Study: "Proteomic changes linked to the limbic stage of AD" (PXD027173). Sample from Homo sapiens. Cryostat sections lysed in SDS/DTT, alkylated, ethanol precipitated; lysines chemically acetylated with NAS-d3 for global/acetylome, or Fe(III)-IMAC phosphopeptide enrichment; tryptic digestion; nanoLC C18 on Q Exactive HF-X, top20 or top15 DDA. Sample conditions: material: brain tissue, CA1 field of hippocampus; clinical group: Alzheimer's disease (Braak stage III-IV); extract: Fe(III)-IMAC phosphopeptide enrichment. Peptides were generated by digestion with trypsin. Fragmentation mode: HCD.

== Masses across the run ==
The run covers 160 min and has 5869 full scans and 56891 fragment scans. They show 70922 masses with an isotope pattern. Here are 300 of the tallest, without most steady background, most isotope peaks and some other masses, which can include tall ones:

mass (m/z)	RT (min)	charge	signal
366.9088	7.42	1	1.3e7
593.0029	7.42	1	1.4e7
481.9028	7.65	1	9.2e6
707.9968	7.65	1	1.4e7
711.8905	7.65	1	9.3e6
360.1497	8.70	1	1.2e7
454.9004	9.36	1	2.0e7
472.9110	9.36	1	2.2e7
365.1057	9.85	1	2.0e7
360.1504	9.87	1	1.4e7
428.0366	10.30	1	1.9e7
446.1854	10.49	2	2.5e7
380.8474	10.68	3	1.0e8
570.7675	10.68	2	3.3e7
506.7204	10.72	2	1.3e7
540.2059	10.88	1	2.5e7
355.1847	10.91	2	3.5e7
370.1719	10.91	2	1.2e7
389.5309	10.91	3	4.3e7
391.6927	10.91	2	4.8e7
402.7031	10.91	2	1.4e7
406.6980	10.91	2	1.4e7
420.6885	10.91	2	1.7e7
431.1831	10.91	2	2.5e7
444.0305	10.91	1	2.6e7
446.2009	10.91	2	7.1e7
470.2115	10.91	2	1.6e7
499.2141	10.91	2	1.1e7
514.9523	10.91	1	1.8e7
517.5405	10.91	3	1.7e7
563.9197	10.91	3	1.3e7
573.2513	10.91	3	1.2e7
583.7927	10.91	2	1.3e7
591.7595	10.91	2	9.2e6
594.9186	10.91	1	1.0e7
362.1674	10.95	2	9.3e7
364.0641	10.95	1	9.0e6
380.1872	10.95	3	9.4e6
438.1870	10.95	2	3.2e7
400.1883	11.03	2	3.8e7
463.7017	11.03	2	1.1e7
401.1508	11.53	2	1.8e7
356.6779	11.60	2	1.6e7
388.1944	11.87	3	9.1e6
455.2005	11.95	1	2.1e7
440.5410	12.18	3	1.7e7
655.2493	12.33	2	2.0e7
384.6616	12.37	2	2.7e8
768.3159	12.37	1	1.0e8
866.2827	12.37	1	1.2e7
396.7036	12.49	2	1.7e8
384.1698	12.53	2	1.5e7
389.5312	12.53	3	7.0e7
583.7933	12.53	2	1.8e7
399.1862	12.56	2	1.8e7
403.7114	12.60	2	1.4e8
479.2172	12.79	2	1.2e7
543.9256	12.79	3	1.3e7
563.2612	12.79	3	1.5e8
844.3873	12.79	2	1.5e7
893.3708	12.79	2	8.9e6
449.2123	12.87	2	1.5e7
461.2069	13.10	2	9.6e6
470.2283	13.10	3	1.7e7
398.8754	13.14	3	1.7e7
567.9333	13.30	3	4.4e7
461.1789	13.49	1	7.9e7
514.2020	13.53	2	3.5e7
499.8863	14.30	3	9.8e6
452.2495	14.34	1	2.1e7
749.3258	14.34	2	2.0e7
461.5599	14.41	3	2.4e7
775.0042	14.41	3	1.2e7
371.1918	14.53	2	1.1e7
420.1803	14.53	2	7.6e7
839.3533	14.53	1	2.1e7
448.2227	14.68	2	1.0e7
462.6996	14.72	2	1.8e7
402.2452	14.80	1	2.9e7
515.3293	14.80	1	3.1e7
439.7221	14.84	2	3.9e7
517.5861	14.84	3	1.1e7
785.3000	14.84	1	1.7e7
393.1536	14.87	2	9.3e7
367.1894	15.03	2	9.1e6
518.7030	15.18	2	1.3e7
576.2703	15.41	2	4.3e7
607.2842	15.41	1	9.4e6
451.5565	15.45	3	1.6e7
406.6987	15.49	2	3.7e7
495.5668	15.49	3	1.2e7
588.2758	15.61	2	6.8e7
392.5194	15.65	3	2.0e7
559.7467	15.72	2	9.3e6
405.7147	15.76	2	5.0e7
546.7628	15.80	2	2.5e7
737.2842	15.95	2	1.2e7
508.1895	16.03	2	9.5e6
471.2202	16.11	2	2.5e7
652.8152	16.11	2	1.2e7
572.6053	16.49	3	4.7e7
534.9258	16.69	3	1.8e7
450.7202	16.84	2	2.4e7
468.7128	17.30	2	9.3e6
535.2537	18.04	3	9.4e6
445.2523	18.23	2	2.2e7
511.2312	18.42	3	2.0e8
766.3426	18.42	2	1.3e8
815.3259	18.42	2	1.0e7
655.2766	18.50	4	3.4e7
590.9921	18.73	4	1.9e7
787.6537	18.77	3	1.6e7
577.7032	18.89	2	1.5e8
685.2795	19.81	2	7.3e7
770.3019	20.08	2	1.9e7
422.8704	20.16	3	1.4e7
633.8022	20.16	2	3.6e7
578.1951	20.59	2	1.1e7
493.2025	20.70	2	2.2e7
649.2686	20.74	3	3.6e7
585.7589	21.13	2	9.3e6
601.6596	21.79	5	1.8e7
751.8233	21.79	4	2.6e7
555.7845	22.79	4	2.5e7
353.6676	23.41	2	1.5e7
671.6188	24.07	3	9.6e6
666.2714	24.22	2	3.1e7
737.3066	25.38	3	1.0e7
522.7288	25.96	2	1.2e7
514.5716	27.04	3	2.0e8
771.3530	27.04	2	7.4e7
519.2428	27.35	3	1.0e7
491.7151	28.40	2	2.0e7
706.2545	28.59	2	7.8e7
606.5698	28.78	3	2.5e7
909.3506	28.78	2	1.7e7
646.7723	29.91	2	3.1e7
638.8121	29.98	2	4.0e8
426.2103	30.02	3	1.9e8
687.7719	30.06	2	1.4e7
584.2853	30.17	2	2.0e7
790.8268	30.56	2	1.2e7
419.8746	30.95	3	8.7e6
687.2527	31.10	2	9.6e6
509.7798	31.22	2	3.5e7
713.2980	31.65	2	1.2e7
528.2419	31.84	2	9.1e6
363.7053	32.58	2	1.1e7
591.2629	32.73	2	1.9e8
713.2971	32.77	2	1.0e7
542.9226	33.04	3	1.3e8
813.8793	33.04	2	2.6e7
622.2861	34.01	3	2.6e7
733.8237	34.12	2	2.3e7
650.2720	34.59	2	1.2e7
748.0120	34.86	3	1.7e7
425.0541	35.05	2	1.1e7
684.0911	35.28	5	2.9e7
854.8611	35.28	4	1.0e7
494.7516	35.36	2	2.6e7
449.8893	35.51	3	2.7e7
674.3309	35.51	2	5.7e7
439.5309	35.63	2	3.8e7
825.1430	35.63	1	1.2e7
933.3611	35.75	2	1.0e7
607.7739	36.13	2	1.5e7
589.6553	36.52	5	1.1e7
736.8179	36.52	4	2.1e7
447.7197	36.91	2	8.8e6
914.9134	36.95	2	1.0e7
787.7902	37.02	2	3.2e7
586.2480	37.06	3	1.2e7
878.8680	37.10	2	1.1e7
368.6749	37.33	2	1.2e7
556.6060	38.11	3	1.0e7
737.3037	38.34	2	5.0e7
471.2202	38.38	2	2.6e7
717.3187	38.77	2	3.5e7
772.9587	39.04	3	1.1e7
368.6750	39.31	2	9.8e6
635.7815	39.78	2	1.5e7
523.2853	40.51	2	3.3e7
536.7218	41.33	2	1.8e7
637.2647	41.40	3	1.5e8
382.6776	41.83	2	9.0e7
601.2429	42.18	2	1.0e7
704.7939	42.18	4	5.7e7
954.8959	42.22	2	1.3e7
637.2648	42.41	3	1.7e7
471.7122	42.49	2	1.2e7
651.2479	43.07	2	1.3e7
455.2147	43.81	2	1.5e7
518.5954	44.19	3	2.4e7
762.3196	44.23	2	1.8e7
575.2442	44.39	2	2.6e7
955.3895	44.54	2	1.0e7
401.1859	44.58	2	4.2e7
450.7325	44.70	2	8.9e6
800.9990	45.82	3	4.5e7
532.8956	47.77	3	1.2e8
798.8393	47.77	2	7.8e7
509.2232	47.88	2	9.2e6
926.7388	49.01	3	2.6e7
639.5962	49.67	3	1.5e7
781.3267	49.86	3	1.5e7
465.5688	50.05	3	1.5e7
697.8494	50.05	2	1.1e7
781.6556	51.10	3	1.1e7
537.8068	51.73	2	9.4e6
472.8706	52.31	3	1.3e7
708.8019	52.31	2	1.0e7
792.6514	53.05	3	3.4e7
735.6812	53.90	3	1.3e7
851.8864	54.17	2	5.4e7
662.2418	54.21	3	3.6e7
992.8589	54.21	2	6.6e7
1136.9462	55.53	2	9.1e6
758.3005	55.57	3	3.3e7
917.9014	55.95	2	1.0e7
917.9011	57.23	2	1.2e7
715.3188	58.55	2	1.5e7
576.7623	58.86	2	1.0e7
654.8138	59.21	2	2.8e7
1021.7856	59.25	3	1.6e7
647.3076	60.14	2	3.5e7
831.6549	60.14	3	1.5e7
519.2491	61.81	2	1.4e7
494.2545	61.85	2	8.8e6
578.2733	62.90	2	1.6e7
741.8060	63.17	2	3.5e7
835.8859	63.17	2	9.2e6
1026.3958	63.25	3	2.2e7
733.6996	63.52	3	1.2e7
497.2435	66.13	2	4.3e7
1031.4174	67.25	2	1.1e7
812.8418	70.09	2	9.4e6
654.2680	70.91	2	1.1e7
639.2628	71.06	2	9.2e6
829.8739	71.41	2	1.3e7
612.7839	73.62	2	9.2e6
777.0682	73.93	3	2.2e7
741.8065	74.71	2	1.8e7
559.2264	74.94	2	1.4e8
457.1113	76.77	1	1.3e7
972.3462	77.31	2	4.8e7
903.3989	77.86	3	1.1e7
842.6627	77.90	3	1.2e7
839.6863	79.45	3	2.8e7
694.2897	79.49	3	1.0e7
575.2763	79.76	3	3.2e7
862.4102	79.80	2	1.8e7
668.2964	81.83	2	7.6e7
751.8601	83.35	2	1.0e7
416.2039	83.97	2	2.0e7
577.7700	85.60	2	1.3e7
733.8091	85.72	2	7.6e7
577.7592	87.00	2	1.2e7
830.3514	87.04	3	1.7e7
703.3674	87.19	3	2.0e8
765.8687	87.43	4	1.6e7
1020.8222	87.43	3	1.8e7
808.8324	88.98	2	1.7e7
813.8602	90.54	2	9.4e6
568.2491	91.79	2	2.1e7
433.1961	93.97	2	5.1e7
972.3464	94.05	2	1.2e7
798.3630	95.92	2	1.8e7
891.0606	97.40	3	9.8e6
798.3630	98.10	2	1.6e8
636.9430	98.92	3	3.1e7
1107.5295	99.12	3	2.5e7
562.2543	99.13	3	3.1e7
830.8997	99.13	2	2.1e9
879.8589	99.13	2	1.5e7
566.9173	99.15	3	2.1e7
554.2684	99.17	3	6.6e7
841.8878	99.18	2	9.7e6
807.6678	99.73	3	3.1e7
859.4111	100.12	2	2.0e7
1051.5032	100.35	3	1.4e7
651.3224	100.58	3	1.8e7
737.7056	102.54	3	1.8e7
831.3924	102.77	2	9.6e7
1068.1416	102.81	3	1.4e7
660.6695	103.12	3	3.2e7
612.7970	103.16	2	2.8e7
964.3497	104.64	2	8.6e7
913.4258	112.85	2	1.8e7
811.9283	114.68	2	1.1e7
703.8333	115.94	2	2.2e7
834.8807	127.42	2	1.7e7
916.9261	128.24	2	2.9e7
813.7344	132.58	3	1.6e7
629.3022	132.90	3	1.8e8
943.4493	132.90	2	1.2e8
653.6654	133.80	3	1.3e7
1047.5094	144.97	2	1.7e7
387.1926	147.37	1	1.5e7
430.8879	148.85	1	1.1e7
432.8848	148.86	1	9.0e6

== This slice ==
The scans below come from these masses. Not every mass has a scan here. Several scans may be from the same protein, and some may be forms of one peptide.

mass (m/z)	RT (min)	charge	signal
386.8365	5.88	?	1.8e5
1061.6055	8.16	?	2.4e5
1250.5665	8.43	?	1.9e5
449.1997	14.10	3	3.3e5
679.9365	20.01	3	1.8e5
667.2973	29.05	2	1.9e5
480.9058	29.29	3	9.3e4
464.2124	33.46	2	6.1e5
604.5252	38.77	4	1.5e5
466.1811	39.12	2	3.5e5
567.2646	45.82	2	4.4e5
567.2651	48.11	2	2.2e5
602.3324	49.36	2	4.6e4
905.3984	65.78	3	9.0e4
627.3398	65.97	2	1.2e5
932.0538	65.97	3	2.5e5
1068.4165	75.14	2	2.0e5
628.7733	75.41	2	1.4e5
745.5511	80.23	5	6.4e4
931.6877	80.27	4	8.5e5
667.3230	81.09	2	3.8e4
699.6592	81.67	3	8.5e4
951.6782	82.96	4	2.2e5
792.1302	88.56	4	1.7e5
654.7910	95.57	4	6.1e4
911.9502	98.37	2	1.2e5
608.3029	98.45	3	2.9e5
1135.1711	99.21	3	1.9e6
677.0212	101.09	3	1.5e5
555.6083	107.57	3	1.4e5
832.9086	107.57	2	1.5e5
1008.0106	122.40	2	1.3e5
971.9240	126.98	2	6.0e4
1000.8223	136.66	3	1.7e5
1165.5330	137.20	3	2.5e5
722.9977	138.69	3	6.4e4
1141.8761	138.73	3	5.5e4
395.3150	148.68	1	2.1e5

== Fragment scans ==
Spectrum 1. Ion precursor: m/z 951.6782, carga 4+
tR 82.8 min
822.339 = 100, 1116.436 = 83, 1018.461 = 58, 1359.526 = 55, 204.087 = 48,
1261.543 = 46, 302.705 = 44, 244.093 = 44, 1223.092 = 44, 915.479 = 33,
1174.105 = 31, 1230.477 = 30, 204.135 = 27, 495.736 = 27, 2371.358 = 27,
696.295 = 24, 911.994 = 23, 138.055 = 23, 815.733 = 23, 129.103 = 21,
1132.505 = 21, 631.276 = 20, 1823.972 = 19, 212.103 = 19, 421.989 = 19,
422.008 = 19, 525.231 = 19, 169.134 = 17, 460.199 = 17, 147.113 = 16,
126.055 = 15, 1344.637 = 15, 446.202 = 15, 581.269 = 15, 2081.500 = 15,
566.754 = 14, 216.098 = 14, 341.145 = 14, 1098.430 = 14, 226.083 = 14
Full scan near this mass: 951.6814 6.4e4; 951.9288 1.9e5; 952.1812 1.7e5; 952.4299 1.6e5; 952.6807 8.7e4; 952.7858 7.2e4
Candidate sequences:
  VTNHEDGS[+79.9663]PVNEPNETT[+79.9663]PLTEPEKLPLKEEDGK: likely, 70%
  VTNHEDGS[+79.9663]PVNEPNET[+79.9663]TPLTEPEKLPLKEEDGK: long shot, 20%
The peaks do not settle the modification site.
What each peak is (best match): y1-H2O (129.103) | y1 (147.113) | y2 (204.135) | internal PN (212.103) | internal TN (216.098) | internal NE-H2O (226.083) | internal NE (244.093) | internal NEP (341.145) | b9-H3PO4(2+) (460.199) | b11-H3PO4(2+) (566.754) | b5 (581.269) | b12-H3PO4(2+) (631.276) | b6 (696.295) | y21(3+) (815.733) | b8-H3PO4 (822.339) | y16(2+) (911.994) | y8 (915.479) | b10-H3PO4 (1018.461) | b10-H2O (1098.430) | b10 (1116.436) | b11-H3PO4 (1132.505) | y21-H3PO4(2+) (1174.105) | y21(2+) (1223.092) | b11 (1230.477) | b12-H3PO4 (1261.543) | y23(2+) (1344.637) | b12 (1359.526)

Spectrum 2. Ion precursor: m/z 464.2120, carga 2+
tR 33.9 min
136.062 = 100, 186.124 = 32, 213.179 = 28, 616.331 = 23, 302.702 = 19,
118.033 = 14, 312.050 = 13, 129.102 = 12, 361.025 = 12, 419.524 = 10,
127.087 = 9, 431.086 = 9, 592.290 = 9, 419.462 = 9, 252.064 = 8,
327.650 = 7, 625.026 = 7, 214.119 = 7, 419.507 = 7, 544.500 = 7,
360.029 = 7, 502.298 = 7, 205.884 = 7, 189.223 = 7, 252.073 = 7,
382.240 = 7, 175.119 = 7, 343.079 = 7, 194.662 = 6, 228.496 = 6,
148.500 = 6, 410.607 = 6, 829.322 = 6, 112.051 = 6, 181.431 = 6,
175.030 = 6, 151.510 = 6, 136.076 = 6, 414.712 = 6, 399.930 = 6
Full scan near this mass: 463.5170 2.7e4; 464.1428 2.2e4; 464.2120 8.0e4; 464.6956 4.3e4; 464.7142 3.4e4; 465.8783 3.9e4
Candidate sequences: no peptide assigned

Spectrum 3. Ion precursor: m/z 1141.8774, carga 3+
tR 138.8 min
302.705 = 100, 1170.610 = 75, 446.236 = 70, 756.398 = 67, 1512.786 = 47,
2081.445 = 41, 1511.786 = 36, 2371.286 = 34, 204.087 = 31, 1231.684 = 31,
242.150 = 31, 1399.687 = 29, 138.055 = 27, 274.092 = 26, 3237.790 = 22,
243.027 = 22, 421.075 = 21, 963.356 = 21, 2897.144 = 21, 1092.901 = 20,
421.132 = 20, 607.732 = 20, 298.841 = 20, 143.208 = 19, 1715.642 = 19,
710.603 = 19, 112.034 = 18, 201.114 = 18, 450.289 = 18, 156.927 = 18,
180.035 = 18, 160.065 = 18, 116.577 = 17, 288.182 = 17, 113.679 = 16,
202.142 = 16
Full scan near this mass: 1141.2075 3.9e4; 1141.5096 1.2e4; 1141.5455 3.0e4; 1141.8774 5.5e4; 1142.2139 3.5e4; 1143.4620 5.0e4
Candidate sequences:
  LQYDVEDIIT[+79.9663]PEPETSPPFPDLSAQLPSSR picked at isotope +2: long shot, 25%
  LQY[+79.9663]DVEDIITPEPETSPPFPDLSAQLPSSR picked at isotope +2: long shot, 20%
  LQYDVEDIITPEPETS[+79.9663]PPFPDLSAQLPSSR picked at isotope +2: long shot, 10%
The peaks do not settle the modification site.
What each peak is (best match): b2 (242.150) | y4 (446.236) | y14(2+) (756.398) | y11 (1170.610) | y14 (1511.786) | y14 M+1 (1512.786)

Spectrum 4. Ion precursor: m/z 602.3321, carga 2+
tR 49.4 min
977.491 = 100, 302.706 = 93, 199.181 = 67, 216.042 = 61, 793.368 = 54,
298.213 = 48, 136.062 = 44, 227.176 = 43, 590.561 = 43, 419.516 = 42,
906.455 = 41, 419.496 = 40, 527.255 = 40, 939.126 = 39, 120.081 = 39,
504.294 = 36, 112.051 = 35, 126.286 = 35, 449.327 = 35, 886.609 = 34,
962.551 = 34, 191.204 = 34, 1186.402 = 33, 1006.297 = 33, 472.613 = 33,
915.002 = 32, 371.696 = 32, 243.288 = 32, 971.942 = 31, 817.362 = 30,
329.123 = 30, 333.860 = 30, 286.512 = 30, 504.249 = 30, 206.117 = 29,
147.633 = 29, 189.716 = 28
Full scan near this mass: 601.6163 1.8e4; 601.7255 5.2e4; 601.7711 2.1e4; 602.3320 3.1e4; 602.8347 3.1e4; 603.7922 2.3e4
Candidate sequences:
  LLASGSDDAKVK: toss-up, 60%
What each peak is: a2 (199.181) | b2 (227.176) | b3 (298.213) | y9 (906.455) | y10 (977.491)

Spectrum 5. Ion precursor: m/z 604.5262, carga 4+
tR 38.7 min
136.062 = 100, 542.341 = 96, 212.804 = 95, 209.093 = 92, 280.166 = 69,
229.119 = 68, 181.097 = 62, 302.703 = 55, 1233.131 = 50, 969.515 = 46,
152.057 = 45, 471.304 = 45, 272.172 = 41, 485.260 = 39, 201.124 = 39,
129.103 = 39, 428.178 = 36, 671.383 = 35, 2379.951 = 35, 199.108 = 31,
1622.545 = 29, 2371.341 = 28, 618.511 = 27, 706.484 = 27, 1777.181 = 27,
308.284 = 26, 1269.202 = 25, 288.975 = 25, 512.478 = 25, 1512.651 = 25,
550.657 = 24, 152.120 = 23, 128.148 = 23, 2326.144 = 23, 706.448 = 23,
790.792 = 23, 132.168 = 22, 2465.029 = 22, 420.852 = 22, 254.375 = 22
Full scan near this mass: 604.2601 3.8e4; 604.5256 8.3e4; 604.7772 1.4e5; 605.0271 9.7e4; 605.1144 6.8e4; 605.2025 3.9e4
Candidate sequences:
  EPVEETDRPS[+79.9663]PEPSNEAAKPR: likely, 75%
  EPVEET[+79.9663]DRPSPEPSNEAAKPR: long shot, 10%
The peaks do not settle the modification site.
What each peak is (best match): a2 (199.108) | b2-H2O (209.093) | y2 (272.172) | internal EPSN (428.178) | y4 (471.304) | y9(2+) (485.260) | y5 (542.341) | y6 (671.383) | y9 (969.515)

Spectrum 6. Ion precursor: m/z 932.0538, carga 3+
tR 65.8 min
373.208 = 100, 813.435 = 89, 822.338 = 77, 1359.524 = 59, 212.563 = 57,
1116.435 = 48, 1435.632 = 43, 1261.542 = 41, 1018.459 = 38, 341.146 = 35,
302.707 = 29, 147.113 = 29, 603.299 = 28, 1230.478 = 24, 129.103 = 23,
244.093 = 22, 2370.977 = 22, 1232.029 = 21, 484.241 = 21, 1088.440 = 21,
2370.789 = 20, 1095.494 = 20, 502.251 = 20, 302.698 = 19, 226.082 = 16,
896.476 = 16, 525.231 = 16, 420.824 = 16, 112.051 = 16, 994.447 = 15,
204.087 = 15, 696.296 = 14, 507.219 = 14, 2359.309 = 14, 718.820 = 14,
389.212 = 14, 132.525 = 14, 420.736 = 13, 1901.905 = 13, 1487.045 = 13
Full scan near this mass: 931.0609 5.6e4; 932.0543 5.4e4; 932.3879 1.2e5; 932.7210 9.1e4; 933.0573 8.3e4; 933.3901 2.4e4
Candidate sequences:
  VTNHEDGS[+79.9663]PVNEPNETT[+79.9663]PLTEPEK: near certain, 98%
What each peak is: y1-H2O (129.103) | y1 (147.113) | internal NE-H2O (226.082) | internal NE (244.093) | internal NEP (341.146) | y3 (373.208) | y4-H2O (484.241) | y4 (502.251) | y5 (603.299) | b6 (696.296) | y7 (813.435) | b8-H3PO4 (822.338) | y8-H3PO4 (896.476) | y8 (994.447) | b10-H3PO4 (1018.459) | a10 (1088.440) | y9 (1095.494) | b10 (1116.435) | b11 (1230.478) | b12-H3PO4 (1261.542) | b12 (1359.524) | y12 (1435.632)

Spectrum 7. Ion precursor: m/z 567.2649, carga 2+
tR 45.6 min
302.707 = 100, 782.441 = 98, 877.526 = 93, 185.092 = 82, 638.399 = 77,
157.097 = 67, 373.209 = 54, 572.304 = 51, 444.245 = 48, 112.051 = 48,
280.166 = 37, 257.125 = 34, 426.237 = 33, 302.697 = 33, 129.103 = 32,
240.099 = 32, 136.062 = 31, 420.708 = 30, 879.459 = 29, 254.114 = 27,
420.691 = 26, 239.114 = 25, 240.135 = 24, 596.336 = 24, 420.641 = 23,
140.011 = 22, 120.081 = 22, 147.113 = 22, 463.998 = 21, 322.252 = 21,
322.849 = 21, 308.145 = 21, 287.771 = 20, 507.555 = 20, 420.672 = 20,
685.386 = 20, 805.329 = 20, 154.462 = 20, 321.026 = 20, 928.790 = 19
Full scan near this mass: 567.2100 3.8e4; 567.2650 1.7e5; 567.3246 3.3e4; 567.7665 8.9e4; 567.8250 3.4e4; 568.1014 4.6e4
Candidate sequences:
  SPS[+79.9663]PLQAPEK: near certain, 98%
What each peak is: y1-H2O (129.103) | y1 (147.113) | a2 (157.097) | b2 (185.092) | b3-H3PO4 (254.114) | y3 (373.209) | y4-H2O (426.237) | y4 (444.245) | y5 (572.304) | y6 (685.386) | y7 (782.441)

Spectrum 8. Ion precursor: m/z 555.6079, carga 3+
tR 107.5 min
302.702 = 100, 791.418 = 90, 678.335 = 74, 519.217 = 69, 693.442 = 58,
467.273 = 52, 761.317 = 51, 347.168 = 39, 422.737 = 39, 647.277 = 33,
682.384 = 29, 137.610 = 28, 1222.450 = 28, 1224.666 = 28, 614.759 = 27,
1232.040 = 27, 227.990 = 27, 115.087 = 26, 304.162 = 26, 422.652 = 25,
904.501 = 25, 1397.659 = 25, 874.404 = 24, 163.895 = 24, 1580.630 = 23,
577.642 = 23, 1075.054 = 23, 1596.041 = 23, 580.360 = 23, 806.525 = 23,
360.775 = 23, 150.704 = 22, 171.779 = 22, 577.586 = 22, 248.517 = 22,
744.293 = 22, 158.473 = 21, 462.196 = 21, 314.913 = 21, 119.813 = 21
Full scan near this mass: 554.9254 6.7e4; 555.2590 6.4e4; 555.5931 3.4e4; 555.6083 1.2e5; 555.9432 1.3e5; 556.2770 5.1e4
Candidate sequences:
  RGIS[+79.9663]ALLLNQGDGDR: near certain, 99%
What each peak is: y3 (347.168) | y4 (462.196) | b5-H3PO4 (467.273) | y5 (519.217) | b6-H3PO4 (580.360) | y6 (647.277) | b6 (678.335) | b7-H3PO4 (693.442) | y7-NH3 (744.293) | y7 (761.317) | b7 (791.418) | b8-H3PO4 (806.525) | y8 (874.404) | b8 (904.501)

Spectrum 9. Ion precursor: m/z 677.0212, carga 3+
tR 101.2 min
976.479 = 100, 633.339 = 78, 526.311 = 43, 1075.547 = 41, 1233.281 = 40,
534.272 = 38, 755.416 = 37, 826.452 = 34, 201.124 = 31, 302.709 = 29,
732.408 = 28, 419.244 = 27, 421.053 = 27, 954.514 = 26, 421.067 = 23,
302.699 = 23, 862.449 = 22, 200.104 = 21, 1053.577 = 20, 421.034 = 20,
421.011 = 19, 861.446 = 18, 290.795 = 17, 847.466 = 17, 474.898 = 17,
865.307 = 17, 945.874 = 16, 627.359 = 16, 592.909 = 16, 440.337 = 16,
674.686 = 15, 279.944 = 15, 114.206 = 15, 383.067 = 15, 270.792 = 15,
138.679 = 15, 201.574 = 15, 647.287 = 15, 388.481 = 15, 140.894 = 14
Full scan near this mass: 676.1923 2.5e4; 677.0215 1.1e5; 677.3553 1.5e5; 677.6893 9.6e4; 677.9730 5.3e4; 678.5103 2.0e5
Candidate sequences:
  RLQQTQAQVDEVVDIMR: near certain, 99%
What each peak is: internal QA (200.104) | y3 (419.244) | b4 (526.311) | y4 (534.272) | b5 (627.359) | y5 (633.339) | y6 (732.408) | b6 (755.416) | b7 (826.452) | y7 (861.446) | b15(2+) (862.449) | b8 (954.514) | y8 (976.479) | b9 (1053.577) | y9 (1075.547)

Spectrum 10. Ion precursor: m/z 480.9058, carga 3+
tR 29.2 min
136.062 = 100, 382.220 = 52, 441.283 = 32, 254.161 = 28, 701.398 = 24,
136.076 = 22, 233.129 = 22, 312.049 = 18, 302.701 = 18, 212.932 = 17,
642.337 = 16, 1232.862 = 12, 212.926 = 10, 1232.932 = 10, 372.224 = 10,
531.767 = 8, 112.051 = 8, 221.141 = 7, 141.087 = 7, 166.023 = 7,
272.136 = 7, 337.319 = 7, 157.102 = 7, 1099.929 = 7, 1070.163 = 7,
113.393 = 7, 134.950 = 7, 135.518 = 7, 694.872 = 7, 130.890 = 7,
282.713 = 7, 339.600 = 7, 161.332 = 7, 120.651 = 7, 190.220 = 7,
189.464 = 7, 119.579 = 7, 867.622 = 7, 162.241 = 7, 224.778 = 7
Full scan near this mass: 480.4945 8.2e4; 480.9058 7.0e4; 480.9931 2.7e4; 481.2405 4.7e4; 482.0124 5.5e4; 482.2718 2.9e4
Candidate sequences:
  RPQPYPYPS[+79.9663]KK: very likely, 90%
What each peak is: imm. Y (136.076) | y4-H3PO4(2+) (221.141) | b2 (254.161) | b3 (382.220) | y4-H3PO4 (441.283) | b5 (642.337) | y6-H3PO4 (701.398)

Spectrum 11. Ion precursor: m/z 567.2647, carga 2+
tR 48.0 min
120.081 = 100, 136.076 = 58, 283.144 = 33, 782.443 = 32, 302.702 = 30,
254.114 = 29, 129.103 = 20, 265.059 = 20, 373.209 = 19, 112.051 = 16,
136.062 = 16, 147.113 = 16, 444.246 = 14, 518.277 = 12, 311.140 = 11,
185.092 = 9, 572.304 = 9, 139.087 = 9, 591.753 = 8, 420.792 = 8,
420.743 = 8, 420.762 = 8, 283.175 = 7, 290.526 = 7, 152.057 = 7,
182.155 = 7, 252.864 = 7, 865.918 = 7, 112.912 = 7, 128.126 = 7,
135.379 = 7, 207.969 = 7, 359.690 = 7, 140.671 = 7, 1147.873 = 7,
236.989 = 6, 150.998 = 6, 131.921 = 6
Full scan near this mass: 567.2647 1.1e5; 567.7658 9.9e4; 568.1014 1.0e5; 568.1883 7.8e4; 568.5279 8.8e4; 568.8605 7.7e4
The same precursor as scan 7, but 2 min later. Shared peaks include scan 7's b2, y1, y3, y4, y5 and y7.
Candidate sequences:
  SPS[+79.9663]PLQAPEK: likely, 70%
  S[+79.9663]PSPLQAPEK: long shot, 30%
The peaks do not settle the modification site.
What each peak is (best match): y1-H2O (129.103) | y1 (147.113) | b2 (185.092) | b3-H3PO4 (254.114) | y3 (373.209) | y4 (444.246) | parent-H3PO4(2+) (518.277) | y5 (572.304) | y7 (782.443)

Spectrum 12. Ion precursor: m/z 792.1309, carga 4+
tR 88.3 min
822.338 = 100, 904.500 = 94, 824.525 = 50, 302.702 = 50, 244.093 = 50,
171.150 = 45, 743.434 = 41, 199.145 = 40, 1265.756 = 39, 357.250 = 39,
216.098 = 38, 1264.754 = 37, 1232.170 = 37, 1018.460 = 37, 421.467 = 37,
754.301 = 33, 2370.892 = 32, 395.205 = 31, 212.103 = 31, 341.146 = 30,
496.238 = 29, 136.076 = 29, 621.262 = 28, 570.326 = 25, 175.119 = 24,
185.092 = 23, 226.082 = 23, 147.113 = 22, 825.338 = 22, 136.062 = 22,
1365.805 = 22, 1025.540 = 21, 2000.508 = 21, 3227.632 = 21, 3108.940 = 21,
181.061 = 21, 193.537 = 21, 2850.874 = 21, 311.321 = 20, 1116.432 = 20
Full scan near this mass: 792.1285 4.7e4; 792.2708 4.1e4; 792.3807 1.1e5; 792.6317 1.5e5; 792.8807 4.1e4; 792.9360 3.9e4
Compared with scan 6, this peptide measures about 371.35 Da heavier. Shared peaks include that scan's b10 and y1. Moved by the same mass: scan 6's y8 to 1365.805 (y12 here).
Candidate sequences:
  VTNHEDGS[+79.9663]PVNEPNETTPLTEPEKLPLK: likely, 80%
  VT[+79.9663]NHEDGSPVNEPNETTPLTEPEKLPLK: long shot, 10%
The peaks do not settle the modification site.
What each peak is (best match): y1 (147.113) | internal NEP (341.146) | y3 (357.250) | b8-H3PO4 (822.338) | y7 (824.525) | b10-H3PO4 (1018.460) | y18(2+) (1025.540) | b10 (1116.432) | y11 (1264.754) | y11 M+1 (1265.756) | y12 (1365.805)

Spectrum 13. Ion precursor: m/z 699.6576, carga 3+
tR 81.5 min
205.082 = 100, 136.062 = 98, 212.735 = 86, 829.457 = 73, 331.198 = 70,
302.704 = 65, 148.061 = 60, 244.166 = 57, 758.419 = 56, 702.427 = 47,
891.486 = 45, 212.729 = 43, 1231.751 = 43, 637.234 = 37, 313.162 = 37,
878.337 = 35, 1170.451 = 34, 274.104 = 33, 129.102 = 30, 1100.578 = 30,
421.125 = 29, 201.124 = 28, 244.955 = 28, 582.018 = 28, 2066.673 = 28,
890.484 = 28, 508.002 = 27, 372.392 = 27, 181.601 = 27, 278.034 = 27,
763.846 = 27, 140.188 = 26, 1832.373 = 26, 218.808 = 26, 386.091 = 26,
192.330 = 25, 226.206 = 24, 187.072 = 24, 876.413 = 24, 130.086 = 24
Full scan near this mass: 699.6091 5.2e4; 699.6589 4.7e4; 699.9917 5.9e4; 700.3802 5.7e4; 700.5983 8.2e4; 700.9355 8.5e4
Candidate sequences:
  RSS[+79.9663]PETGTTGDVAWQISPK: likely, 70%
  RS[+79.9663]SPETGTTGDVAWQISPK: long shot, 15%
The peaks do not settle the modification site.
What each peak is (best match): y1-H2O (129.102) | y1-NH3 (130.086) | y2 (244.166) | internal TGD (274.104) | b3-H3PO4 (313.162) | y3 (331.198) | b5 (637.234) | y6 (758.419) | y7 (829.457) | b8-H2O (878.337) | y10 (1100.578)

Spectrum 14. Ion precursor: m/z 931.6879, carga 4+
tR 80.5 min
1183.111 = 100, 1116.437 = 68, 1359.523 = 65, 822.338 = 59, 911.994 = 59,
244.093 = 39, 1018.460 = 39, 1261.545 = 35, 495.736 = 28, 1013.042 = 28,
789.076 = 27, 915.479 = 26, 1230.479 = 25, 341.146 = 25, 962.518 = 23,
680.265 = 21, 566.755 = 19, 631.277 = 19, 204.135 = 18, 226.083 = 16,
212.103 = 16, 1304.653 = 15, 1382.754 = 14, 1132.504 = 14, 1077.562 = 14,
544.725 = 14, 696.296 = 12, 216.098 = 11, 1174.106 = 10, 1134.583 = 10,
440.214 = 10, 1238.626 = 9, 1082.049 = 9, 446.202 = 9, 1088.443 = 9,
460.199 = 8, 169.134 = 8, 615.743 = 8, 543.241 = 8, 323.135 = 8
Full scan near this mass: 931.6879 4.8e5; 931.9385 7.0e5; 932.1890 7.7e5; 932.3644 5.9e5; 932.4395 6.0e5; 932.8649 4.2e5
Relative to scan 6, this peptide measures about 929.58 Da heavier. Shared peaks include scan 6's b6, b10, b11 and b12.
Candidate sequences:
  VTNHEDGS[+79.9663]PVNEPNETTPLTEPEKLPLKEEDGK: very likely, 90%
What each peak is: y2 (204.135) | internal PN (212.103) | internal TN (216.098) | internal NE-H2O (226.083) | internal NE (244.093) | internal NEP-H2O (323.135) | internal NEP (341.146) | internal PVNE (440.214) | b9-H3PO4(2+) (460.199) | internal PNETT (543.241) | b11-H3PO4(2+) (566.755) | b11(2+) (615.743) | b12-H3PO4(2+) (631.277) | b12(2+) (680.265) | b6 (696.296) | y21(3+) (789.076) | b8-H3PO4 (822.338) | y16(2+) (911.994) | y8 (915.479) | y17(2+) (962.518) | y18(2+) (1013.042) | b10-H3PO4 (1018.460) | y19(2+) (1077.562) | a10 (1088.443) | b10 (1116.437) | b11-H3PO4 (1132.504) | y20(2+) (1134.583) | y21-H2O(2+) (1174.106) | y21(2+) (1183.111) | b11 (1230.479) | y22-H2O(2+) (1238.626) | b12-H3PO4 (1261.545) | y23(2+) (1304.653) | b12 (1359.523) | y12 (1382.754)

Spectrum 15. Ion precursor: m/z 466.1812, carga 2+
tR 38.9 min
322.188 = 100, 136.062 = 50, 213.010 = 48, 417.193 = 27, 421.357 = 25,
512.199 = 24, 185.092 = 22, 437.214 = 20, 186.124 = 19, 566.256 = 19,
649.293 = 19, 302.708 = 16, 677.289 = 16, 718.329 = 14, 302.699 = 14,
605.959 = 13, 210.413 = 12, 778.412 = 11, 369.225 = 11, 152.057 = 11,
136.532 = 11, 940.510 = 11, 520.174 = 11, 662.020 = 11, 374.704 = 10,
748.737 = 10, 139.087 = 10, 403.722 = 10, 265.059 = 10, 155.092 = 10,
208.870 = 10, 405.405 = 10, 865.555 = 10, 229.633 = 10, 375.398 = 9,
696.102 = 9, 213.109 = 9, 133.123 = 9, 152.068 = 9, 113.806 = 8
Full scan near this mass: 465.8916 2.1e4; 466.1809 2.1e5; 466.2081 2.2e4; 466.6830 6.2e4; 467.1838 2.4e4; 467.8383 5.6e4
Candidate sequences:
  SPT[+79.9663]EDFR: likely, 70%
  S[+79.9663]PTEDFR: long shot, 30%
The peaks do not settle the modification site.
What each peak is (best match): b2 (185.092) | y2 (322.188) | parent-H3PO4(2+) (417.193) | y3 (437.214) | b5-H3PO4 (512.199) | y4 (566.256) | y5-H3PO4 (649.293)

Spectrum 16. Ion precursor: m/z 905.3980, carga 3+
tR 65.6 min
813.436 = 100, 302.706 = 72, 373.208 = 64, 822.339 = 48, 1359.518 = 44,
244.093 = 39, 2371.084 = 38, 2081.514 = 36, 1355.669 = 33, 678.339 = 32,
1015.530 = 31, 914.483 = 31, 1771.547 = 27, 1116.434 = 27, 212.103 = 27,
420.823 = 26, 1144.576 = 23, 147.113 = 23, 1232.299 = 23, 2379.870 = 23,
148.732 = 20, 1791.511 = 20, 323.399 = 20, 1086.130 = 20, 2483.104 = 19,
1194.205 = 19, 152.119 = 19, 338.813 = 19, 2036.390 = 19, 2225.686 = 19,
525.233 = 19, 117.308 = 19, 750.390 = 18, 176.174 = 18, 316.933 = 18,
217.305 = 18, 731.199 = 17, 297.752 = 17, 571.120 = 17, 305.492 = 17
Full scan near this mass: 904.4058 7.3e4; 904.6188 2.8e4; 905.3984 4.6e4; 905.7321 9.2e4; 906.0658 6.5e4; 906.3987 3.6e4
Relative to scan 6, the neutral mass is about 79.97 Da lighter. The peaks in common include scan 6's b10, b12, y1, y3 and y7. Moved by the same mass: that scan's y8 to 914.483, y9 to 1015.530, y12 to 1355.669.
Candidate sequences:
  VTNHEDGS[+79.9663]PVNEPNETTPLTEPEK: likely, 80%
  VT[+79.9663]NHEDGSPVNEPNETTPLTEPEK: long shot, 10%
The peaks do not settle the modification site.
What each peak is (best match): y1 (147.113) | y3 (373.208) | y12(2+) (678.339) | y7 (813.436) | b8-H3PO4 (822.339) | y8 (914.483) | y9 (1015.530) | b10 (1116.434) | y10 (1144.576) | y12 (1355.669) | b12 (1359.518)

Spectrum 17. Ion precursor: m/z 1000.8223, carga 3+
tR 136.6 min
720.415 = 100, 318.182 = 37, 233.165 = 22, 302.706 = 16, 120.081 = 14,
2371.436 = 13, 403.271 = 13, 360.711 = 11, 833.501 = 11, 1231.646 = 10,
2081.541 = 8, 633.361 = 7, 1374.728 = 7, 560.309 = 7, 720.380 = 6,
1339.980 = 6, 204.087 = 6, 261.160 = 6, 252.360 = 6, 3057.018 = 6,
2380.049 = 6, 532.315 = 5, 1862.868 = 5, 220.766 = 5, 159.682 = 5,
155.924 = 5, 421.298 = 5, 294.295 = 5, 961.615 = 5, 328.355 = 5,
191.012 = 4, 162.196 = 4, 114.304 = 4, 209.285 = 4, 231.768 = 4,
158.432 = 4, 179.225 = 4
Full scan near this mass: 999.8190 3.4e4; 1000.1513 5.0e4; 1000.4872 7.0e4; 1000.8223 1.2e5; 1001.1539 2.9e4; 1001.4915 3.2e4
Candidate sequences:
  LFGLEGPGSASSAGGGLS[+79.9663]PSDELLPPLTHR picked at isotope +1: toss-up, 40%
  LFGLEGPGSASS[+79.9663]AGGGLSPSDELLPPLTHR picked at isotope +1: long shot, 5%
  LFGLEGPGSAS[+79.9663]SAGGGLSPSDELLPPLTHR picked at isotope +1: long shot, 5%
  LFGLEGPGS[+79.9663]ASSAGGGLSPSDELLPPLTHR picked at isotope +1: long shot, 5%
The peaks do not settle the modification site.
What each peak is (best match): imm. F (120.081) | a2 (233.165) | b2 (261.160) | b3 (318.182) | y6(2+) (360.711) | a5 (532.315) | b5 (560.309) | y6 (720.415) | y7 (833.501) | y12 (1374.728)

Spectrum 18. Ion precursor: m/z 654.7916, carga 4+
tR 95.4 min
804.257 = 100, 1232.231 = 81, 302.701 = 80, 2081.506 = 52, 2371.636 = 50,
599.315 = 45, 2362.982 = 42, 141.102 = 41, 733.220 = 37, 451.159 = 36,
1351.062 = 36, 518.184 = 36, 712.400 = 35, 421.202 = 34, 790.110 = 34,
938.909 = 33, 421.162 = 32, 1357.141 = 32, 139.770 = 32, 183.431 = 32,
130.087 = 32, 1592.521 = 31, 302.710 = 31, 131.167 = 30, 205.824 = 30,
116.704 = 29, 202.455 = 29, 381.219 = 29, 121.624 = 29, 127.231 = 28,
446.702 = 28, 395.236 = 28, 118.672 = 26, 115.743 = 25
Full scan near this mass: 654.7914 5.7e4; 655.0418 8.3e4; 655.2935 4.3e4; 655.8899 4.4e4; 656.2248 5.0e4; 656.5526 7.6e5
Candidate sequences:
  DTHS[+79.9663]PDAPAASGTSESEALISHLDK: toss-up, 55%
What each peak is: y1-NH3 (130.087) | b8(2+) (451.159) | y5 (599.315) | y6 (712.400) | b6 (733.220) | b7 (804.257)

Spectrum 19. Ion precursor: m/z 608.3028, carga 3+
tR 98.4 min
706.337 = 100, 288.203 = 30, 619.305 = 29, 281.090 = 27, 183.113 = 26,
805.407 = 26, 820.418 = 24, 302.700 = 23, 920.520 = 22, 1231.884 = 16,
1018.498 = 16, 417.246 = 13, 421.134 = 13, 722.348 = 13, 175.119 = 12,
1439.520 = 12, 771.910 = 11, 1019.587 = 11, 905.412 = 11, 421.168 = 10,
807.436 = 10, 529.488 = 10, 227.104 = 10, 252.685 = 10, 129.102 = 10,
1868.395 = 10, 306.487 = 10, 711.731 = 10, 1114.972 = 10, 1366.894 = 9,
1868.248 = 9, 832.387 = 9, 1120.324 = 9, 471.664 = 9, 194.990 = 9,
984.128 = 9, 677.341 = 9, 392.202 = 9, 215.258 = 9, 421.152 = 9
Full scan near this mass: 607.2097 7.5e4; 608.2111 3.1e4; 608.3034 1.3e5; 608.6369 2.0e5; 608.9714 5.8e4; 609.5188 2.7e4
Candidate sequences:
  LS[+79.9663]PIREELVSSDELR: near certain, 99%
What each peak is: y1 (175.119) | b2-H3PO4 (183.113) | b2 (281.090) | y2 (288.203) | y3 (417.246) | y5 (619.305) | y6 (706.337) | y13(2+) (771.910) | y7 (805.407) | b7-H3PO4 (807.436) | b7 (905.412) | b8-H3PO4 (920.520) | b8 (1018.498) | b9-H3PO4 (1019.587)

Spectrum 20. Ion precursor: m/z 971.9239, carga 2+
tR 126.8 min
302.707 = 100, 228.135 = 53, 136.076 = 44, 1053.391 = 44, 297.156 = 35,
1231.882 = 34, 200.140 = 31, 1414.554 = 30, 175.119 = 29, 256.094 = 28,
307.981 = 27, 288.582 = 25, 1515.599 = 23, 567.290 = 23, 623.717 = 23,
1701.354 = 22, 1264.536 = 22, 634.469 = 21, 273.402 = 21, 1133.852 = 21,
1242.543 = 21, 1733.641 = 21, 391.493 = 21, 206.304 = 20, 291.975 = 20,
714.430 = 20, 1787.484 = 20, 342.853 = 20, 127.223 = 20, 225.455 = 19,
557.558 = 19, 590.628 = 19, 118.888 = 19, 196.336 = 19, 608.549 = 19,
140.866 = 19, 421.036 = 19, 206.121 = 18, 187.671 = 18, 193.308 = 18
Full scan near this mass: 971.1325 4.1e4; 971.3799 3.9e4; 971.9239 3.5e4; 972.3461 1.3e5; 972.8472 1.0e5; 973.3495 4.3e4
Candidate sequences:
  NLSLTDFVGDESPS[+79.9663]PER: likely, 70%
  NLSLTDFVGDES[+79.9663]PSPER: long shot, 20%
The peaks do not settle the modification site.
What each peak is (best match): y1 (175.119) | a2 (200.140) | b2 (228.135) | b3-H2O (297.156) | y5-H3PO4 (567.290) | y9 (1053.391) | y12 (1414.554) | y13 (1515.599)

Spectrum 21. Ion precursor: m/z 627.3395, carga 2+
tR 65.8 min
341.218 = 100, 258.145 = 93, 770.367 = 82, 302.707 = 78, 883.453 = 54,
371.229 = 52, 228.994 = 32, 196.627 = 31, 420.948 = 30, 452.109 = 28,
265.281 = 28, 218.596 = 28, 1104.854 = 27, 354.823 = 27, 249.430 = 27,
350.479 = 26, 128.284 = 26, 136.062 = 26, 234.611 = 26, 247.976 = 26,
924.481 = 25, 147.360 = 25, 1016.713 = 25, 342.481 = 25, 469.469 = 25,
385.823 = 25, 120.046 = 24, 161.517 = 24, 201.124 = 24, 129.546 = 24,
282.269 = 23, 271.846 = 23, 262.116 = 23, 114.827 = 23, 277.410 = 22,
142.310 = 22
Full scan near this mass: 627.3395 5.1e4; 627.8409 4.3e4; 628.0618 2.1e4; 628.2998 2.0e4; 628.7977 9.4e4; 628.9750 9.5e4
Candidate sequences:
  SGIIIGAEGDPPK: very likely, 90%
What each peak is: b3 (258.145) | y3 (341.218) | b4 (371.229) | y8 (770.367) | y9 (883.453)

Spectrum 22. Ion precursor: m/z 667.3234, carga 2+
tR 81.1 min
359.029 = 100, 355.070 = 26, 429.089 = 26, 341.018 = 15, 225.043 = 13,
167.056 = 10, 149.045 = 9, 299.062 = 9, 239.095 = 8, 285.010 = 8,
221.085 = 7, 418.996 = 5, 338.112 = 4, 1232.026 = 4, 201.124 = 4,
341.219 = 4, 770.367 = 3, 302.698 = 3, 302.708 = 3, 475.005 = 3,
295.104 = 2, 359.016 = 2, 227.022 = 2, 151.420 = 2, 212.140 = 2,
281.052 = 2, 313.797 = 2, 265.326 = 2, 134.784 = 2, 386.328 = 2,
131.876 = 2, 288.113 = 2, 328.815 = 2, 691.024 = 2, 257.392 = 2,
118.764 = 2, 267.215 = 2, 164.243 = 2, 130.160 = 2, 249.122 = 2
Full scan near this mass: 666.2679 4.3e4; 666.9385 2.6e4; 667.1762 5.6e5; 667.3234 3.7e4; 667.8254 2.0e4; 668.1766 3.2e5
Against scan 21, the neutral mass is about 79.97 Da heavier. Recurring here: scan 21's y3 and y8. Moved by the same mass: scan 21's b3 to 338.112.
Candidate sequences:
  S[+79.9663]GIIIGAEGDPPK: very likely, 90%
What each peak is: b3 (338.112) | y3 (341.219) | y8 (770.367)

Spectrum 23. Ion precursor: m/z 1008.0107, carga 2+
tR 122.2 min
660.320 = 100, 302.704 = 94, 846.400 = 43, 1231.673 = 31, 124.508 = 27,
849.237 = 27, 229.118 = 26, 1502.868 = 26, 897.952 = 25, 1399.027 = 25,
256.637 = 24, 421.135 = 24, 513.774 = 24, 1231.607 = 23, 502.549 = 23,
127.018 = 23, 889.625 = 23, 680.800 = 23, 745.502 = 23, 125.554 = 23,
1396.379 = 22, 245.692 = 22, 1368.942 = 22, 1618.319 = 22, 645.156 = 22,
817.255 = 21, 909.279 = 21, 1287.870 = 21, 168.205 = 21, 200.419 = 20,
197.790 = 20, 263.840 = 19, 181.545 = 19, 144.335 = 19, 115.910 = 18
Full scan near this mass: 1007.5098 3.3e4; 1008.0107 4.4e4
Candidate sequences: not identified

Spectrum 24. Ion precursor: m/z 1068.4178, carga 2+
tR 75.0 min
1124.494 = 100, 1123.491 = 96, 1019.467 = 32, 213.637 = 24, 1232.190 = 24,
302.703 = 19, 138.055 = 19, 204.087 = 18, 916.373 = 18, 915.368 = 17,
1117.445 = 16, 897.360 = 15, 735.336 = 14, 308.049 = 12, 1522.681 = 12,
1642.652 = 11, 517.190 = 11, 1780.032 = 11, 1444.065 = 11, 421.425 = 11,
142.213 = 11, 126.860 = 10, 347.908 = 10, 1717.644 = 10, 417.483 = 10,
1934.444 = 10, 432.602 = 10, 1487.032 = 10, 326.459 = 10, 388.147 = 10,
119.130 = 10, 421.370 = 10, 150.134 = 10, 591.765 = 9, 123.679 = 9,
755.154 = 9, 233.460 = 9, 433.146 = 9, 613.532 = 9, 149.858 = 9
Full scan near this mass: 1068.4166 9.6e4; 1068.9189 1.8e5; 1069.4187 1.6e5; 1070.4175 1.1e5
Candidate sequences:
  DSGQESES[+79.9663]IPEYTAEEER: toss-up, 40%
  DSGQES[+79.9663]ESIPEYTAEEER: long shot, 20%
The peaks do not settle the modification site.
What each peak is (best match): b4 (388.147) | b5 (517.190) | b9-H3PO4 (915.368) | b9-H3PO4 M+1 (916.373) | y9 (1123.491) | y9 M+1 (1124.494)

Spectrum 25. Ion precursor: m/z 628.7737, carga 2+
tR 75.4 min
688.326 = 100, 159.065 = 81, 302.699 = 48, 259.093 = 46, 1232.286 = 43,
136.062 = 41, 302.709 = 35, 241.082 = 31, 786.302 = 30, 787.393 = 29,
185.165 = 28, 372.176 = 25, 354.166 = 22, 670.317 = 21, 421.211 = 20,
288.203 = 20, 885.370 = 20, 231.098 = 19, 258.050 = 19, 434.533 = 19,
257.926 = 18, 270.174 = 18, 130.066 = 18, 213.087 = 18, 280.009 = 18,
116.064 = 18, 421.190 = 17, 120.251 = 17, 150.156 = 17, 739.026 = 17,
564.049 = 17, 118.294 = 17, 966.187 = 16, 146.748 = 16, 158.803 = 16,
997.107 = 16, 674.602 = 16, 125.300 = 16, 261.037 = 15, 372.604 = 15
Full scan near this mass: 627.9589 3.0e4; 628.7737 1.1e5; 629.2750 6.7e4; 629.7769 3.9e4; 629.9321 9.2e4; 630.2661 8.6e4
Candidate sequences:
  EELVSS[+79.9663]DELR: toss-up, 50%
  EELVS[+79.9663]SDELR: long shot, 35%
The peaks do not settle the modification site.
What each peak is (best match): a2 (231.098) | b2-H2O (241.082) | b2 (259.093) | y2 (288.203) | b3-H2O (354.166) | b3 (372.176) | y6-H3PO4 (688.326) | y6 (786.302) | y7-H3PO4 (787.393) | y7 (885.370)

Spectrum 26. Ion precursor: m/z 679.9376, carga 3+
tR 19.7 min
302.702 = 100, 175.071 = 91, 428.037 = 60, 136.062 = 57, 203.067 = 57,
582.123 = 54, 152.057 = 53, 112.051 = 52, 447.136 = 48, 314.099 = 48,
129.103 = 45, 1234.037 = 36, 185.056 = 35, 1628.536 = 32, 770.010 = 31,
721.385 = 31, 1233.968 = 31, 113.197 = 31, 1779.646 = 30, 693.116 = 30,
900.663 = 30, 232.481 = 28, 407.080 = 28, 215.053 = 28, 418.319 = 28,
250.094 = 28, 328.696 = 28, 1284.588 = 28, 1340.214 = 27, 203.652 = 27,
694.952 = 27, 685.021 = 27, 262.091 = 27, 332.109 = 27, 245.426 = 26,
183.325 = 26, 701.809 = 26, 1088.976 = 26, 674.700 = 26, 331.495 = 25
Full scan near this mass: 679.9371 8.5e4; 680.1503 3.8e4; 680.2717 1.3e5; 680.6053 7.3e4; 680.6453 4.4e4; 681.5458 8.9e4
Candidate sequences: not identified

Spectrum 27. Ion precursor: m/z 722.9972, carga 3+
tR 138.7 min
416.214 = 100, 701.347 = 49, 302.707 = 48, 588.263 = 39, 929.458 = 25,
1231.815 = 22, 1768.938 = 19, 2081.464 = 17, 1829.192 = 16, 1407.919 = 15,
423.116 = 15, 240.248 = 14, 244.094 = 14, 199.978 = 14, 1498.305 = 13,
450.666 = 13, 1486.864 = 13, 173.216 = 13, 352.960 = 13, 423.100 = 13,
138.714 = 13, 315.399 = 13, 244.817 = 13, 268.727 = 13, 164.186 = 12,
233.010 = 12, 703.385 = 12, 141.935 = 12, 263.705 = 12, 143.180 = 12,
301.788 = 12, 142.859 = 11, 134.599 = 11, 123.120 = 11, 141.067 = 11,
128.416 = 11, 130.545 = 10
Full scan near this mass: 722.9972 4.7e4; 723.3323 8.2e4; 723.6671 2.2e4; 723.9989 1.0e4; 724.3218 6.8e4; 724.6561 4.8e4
Candidate sequences:
  SSSS[+79.9663]PELQTLQDILGDPGDK: long shot, 15%
  SSSSPELQT[+79.9663]LQDILGDPGDK: long shot, 15%
  S[+79.9663]SSSPELQTLQDILGDPGDK: long shot, 10%
  SSS[+79.9663]SPELQTLQDILGDPGDK: long shot, 10%
The peaks do not settle the modification site.
What each peak is (best match): b3-H2O (244.094) | y4 (416.214) | y6 (588.263) | y7 (701.347) | y9 (929.458)

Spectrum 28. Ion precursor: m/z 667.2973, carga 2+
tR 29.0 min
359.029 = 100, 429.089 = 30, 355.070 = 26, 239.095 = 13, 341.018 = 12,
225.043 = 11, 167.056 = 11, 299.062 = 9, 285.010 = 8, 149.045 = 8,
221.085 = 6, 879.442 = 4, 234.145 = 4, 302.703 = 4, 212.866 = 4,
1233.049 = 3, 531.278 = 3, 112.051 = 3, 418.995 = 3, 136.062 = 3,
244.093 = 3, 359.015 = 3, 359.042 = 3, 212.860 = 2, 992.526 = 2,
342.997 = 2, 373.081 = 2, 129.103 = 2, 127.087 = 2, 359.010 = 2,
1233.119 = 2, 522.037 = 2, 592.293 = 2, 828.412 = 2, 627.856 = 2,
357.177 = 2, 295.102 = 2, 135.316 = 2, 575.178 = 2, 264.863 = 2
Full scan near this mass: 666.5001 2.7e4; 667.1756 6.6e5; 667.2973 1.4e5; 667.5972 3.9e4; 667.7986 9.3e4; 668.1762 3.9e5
Candidate sequences:
  SSS[+79.9663]ISSIDKDSK: toss-up, 60%
  S[+79.9663]SSISSIDKDSK: long shot, 25%
The peaks do not settle the modification site.
What each peak is (best match): y1-H2O (129.103) | y2 (234.145) | b3-H3PO4 (244.093) | b4-H3PO4 (357.177) | y10-H3PO4(2+) (531.278) | y5 (592.293) | y8 (879.442) | y9 (992.526)

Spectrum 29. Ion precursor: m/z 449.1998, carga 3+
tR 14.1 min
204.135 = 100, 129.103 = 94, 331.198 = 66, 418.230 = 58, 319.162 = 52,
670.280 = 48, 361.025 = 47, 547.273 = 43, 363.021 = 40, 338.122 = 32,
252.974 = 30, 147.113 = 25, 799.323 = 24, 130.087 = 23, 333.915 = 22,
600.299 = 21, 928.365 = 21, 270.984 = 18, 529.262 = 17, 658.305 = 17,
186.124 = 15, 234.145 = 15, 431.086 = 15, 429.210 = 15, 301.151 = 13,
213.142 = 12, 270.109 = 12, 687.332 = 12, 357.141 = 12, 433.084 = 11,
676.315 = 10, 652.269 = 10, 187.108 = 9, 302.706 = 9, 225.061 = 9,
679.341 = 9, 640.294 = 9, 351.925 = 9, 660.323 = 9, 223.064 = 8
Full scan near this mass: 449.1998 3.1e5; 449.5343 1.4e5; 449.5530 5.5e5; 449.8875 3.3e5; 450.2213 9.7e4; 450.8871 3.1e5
Candidate sequences:
  KGAGDGS[-18.0106]DEEVDGK: likely, 80%
  KGAGDGSD[-18.0106]EEVDGK: long shot, 5%
The peaks do not settle the modification site.
What each peak is (best match): y1-H2O (129.103) | y1-NH3 (130.087) | y1 (147.113) | b2 (186.124) | y2-NH3 (187.108) | y2 (204.135) | y3-H2O (301.151) | y3 (319.162) | y4 (418.230) | b5 (429.210) | y5-H2O (529.262) | y5 (547.273) | b8-H2O (652.269) | y6-H2O (658.305) | b8 (670.280) | y6 (676.315) | b9 (799.323) | b10 (928.365)

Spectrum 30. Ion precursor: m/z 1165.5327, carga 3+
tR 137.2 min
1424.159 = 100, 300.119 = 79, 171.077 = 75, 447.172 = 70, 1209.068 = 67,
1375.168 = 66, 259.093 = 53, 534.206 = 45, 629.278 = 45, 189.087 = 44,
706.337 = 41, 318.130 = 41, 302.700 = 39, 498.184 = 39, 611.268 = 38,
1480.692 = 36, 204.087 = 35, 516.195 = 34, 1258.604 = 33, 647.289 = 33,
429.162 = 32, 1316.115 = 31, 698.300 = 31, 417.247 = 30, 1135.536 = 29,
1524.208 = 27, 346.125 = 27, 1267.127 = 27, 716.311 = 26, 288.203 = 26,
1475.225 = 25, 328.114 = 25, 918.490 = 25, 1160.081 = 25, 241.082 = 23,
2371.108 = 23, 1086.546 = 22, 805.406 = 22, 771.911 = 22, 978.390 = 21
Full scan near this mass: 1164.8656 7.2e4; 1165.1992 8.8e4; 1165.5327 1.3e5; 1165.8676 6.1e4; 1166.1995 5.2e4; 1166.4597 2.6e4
Candidate sequences:
  STEESLSEDVFTESELS[+79.9663]PIREELVSSDELR picked at isotope +2: likely, 75%
  STEESLSEDVFTES[+79.9663]ELSPIREELVSSDELR picked at isotope +2: long shot, 10%
The peaks do not settle the modification site.
What each peak is (best match): b2-H2O (171.077) | b2 (189.087) | internal EE-H2O (241.082) | internal EE (259.093) | y2 (288.203) | b3-H2O (300.119) | b3 (318.130) | internal EES-H2O (328.114) | internal EES (346.125) | y3 (417.247) | b4-H2O (429.162) | b4 (447.172) | b5-H2O (516.195) | b5 (534.206) | b6-H2O (629.278) | b6 (647.289) | y6 (706.337) | b7-H2O (716.311) | y13(2+) (771.911) | y7 (805.406) | y8 (918.490) | b9 (978.390)

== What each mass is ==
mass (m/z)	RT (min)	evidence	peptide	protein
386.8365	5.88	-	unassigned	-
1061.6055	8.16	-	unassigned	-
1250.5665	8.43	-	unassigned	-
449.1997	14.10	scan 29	KGAGDGS[-18.0106]DEEVDGK (site uncertain)	MYH9
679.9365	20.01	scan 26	unassigned	-
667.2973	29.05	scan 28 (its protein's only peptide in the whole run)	SSS[+79.9663]ISSIDKDSK (site uncertain)	STXBP5L (rests on one peptide)
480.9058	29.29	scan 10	RPQPYPYPS[+79.9663]KK	TMX1
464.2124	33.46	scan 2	unassigned	-
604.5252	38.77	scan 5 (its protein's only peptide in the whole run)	EPVEETDRPS[+79.9663]PEPSNEAAKPR (site uncertain)	OGFRL1 (rests on one peptide)
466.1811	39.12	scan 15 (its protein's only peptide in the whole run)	SPT[+79.9663]EDFR (site uncertain)	RBM12B (rests on one peptide)
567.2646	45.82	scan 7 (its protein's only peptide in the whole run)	SPS[+79.9663]PLQAPEK	EFR3B (rests on one peptide)
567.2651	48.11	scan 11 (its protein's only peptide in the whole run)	SPS[+79.9663]PLQAPEK (site uncertain)	EFR3B (rests on one peptide)
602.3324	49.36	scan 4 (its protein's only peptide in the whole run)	LLASGSDDAKVK (uncertain)	COP1, if the peptide is right (rests on one peptide)
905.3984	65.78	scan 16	VTNHEDGS[+79.9663]PVNEPNETTPLTEPEK (site uncertain)	NCAM2
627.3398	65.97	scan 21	SGIIIGAEGDPPK	SLC8A2
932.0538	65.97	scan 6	VTNHEDGS[+79.9663]PVNEPNETT[+79.9663]PLTEPEK	NCAM2
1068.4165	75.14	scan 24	DSGQESES[+79.9663]IPEYTAEEER (only a guess)	PRUNE2, if the peptide is right
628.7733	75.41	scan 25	EELVSS[+79.9663]DELR (site uncertain)	OXR1
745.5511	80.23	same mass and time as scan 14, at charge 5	VTNHEDGS[+79.9663]PVNEPNETTPLTEPEKLPLKEEDGK	NCAM2
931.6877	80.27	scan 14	VTNHEDGS[+79.9663]PVNEPNETTPLTEPEKLPLKEEDGK	NCAM2
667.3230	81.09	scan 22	S[+79.9663]GIIIGAEGDPPK	SLC8A2
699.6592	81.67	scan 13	RSS[+79.9663]PETGTTGDVAWQISPK (site uncertain)	PRUNE2
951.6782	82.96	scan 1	VTNHEDGS[+79.9663]PVNEPNETT[+79.9663]PLTEPEKLPLKEEDGK (site uncertain)	NCAM2
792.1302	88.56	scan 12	VTNHEDGS[+79.9663]PVNEPNETTPLTEPEKLPLK (site uncertain)	NCAM2
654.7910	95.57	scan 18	DTHS[+79.9663]PDAPAASGTSESEALISHLDK (uncertain)	PRUNE2, if the peptide is right
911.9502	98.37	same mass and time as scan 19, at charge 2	LS[+79.9663]PIREELVSSDELR	OXR1
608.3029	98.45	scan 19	LS[+79.9663]PIREELVSSDELR	OXR1
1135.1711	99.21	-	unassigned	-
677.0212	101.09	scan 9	RLQQTQAQVDEVVDIMR	VAMP2
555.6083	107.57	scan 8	RGIS[+79.9663]ALLLNQGDGDR	SLC8A2
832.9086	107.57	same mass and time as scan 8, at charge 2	RGIS[+79.9663]ALLLNQGDGDR	SLC8A2
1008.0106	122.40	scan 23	unassigned	-
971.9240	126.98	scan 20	NLSLTDFVGDESPS[+79.9663]PER (site uncertain)	PRUNE2
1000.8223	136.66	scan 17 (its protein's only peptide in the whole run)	LFGLEGPGSASSAGGGLS[+79.9663]PSDELLPPLTHR picked at isotope +1 (only a guess)	TMEM151B, if the peptide is right (rests on one peptide)
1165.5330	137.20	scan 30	STEESLSEDVFTESELS[+79.9663]PIREELVSSDELR picked at isotope +2 (site uncertain)	OXR1
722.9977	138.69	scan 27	SSSS[+79.9663]PELQTLQDILGDPGDK (only a guess)	TSC2, if the peptide is right
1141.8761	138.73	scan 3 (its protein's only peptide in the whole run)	LQYDVEDIIT[+79.9663]PEPETSPPFPDLSAQLPSSR picked at isotope +2 (only a guess)	STXBP5L, if the peptide is right (rests on one peptide)
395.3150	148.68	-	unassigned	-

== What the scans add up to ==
- Scans 1, 6, 12, 14 and 16: 3 peptides of Neural cell adhesion molecule 2 (NCAM2, O15394). These scans cover residues 779-811 of its 837 residues.
- Scans 8, 21 and 22: 2 peptides of Sodium/calcium exchanger 2 (SLC8A2, Q9UPR5). These scans cover residues 266-278 and 619-633 of its 921 residues.
- Scans 13 and 20: 2 peptides of Protein prune homolog 2 (PRUNE2, Q8WUY3). These scans cover residues 584-600 and 1787-1805 of its 3088 residues. Scans 18 and 24 may belong here too.
- Scans 19, 25 and 30: 3 peptides of Oxidation resistance protein 1 (OXR1, Q8N573). These scans cover residues 330-359 of its 874 residues.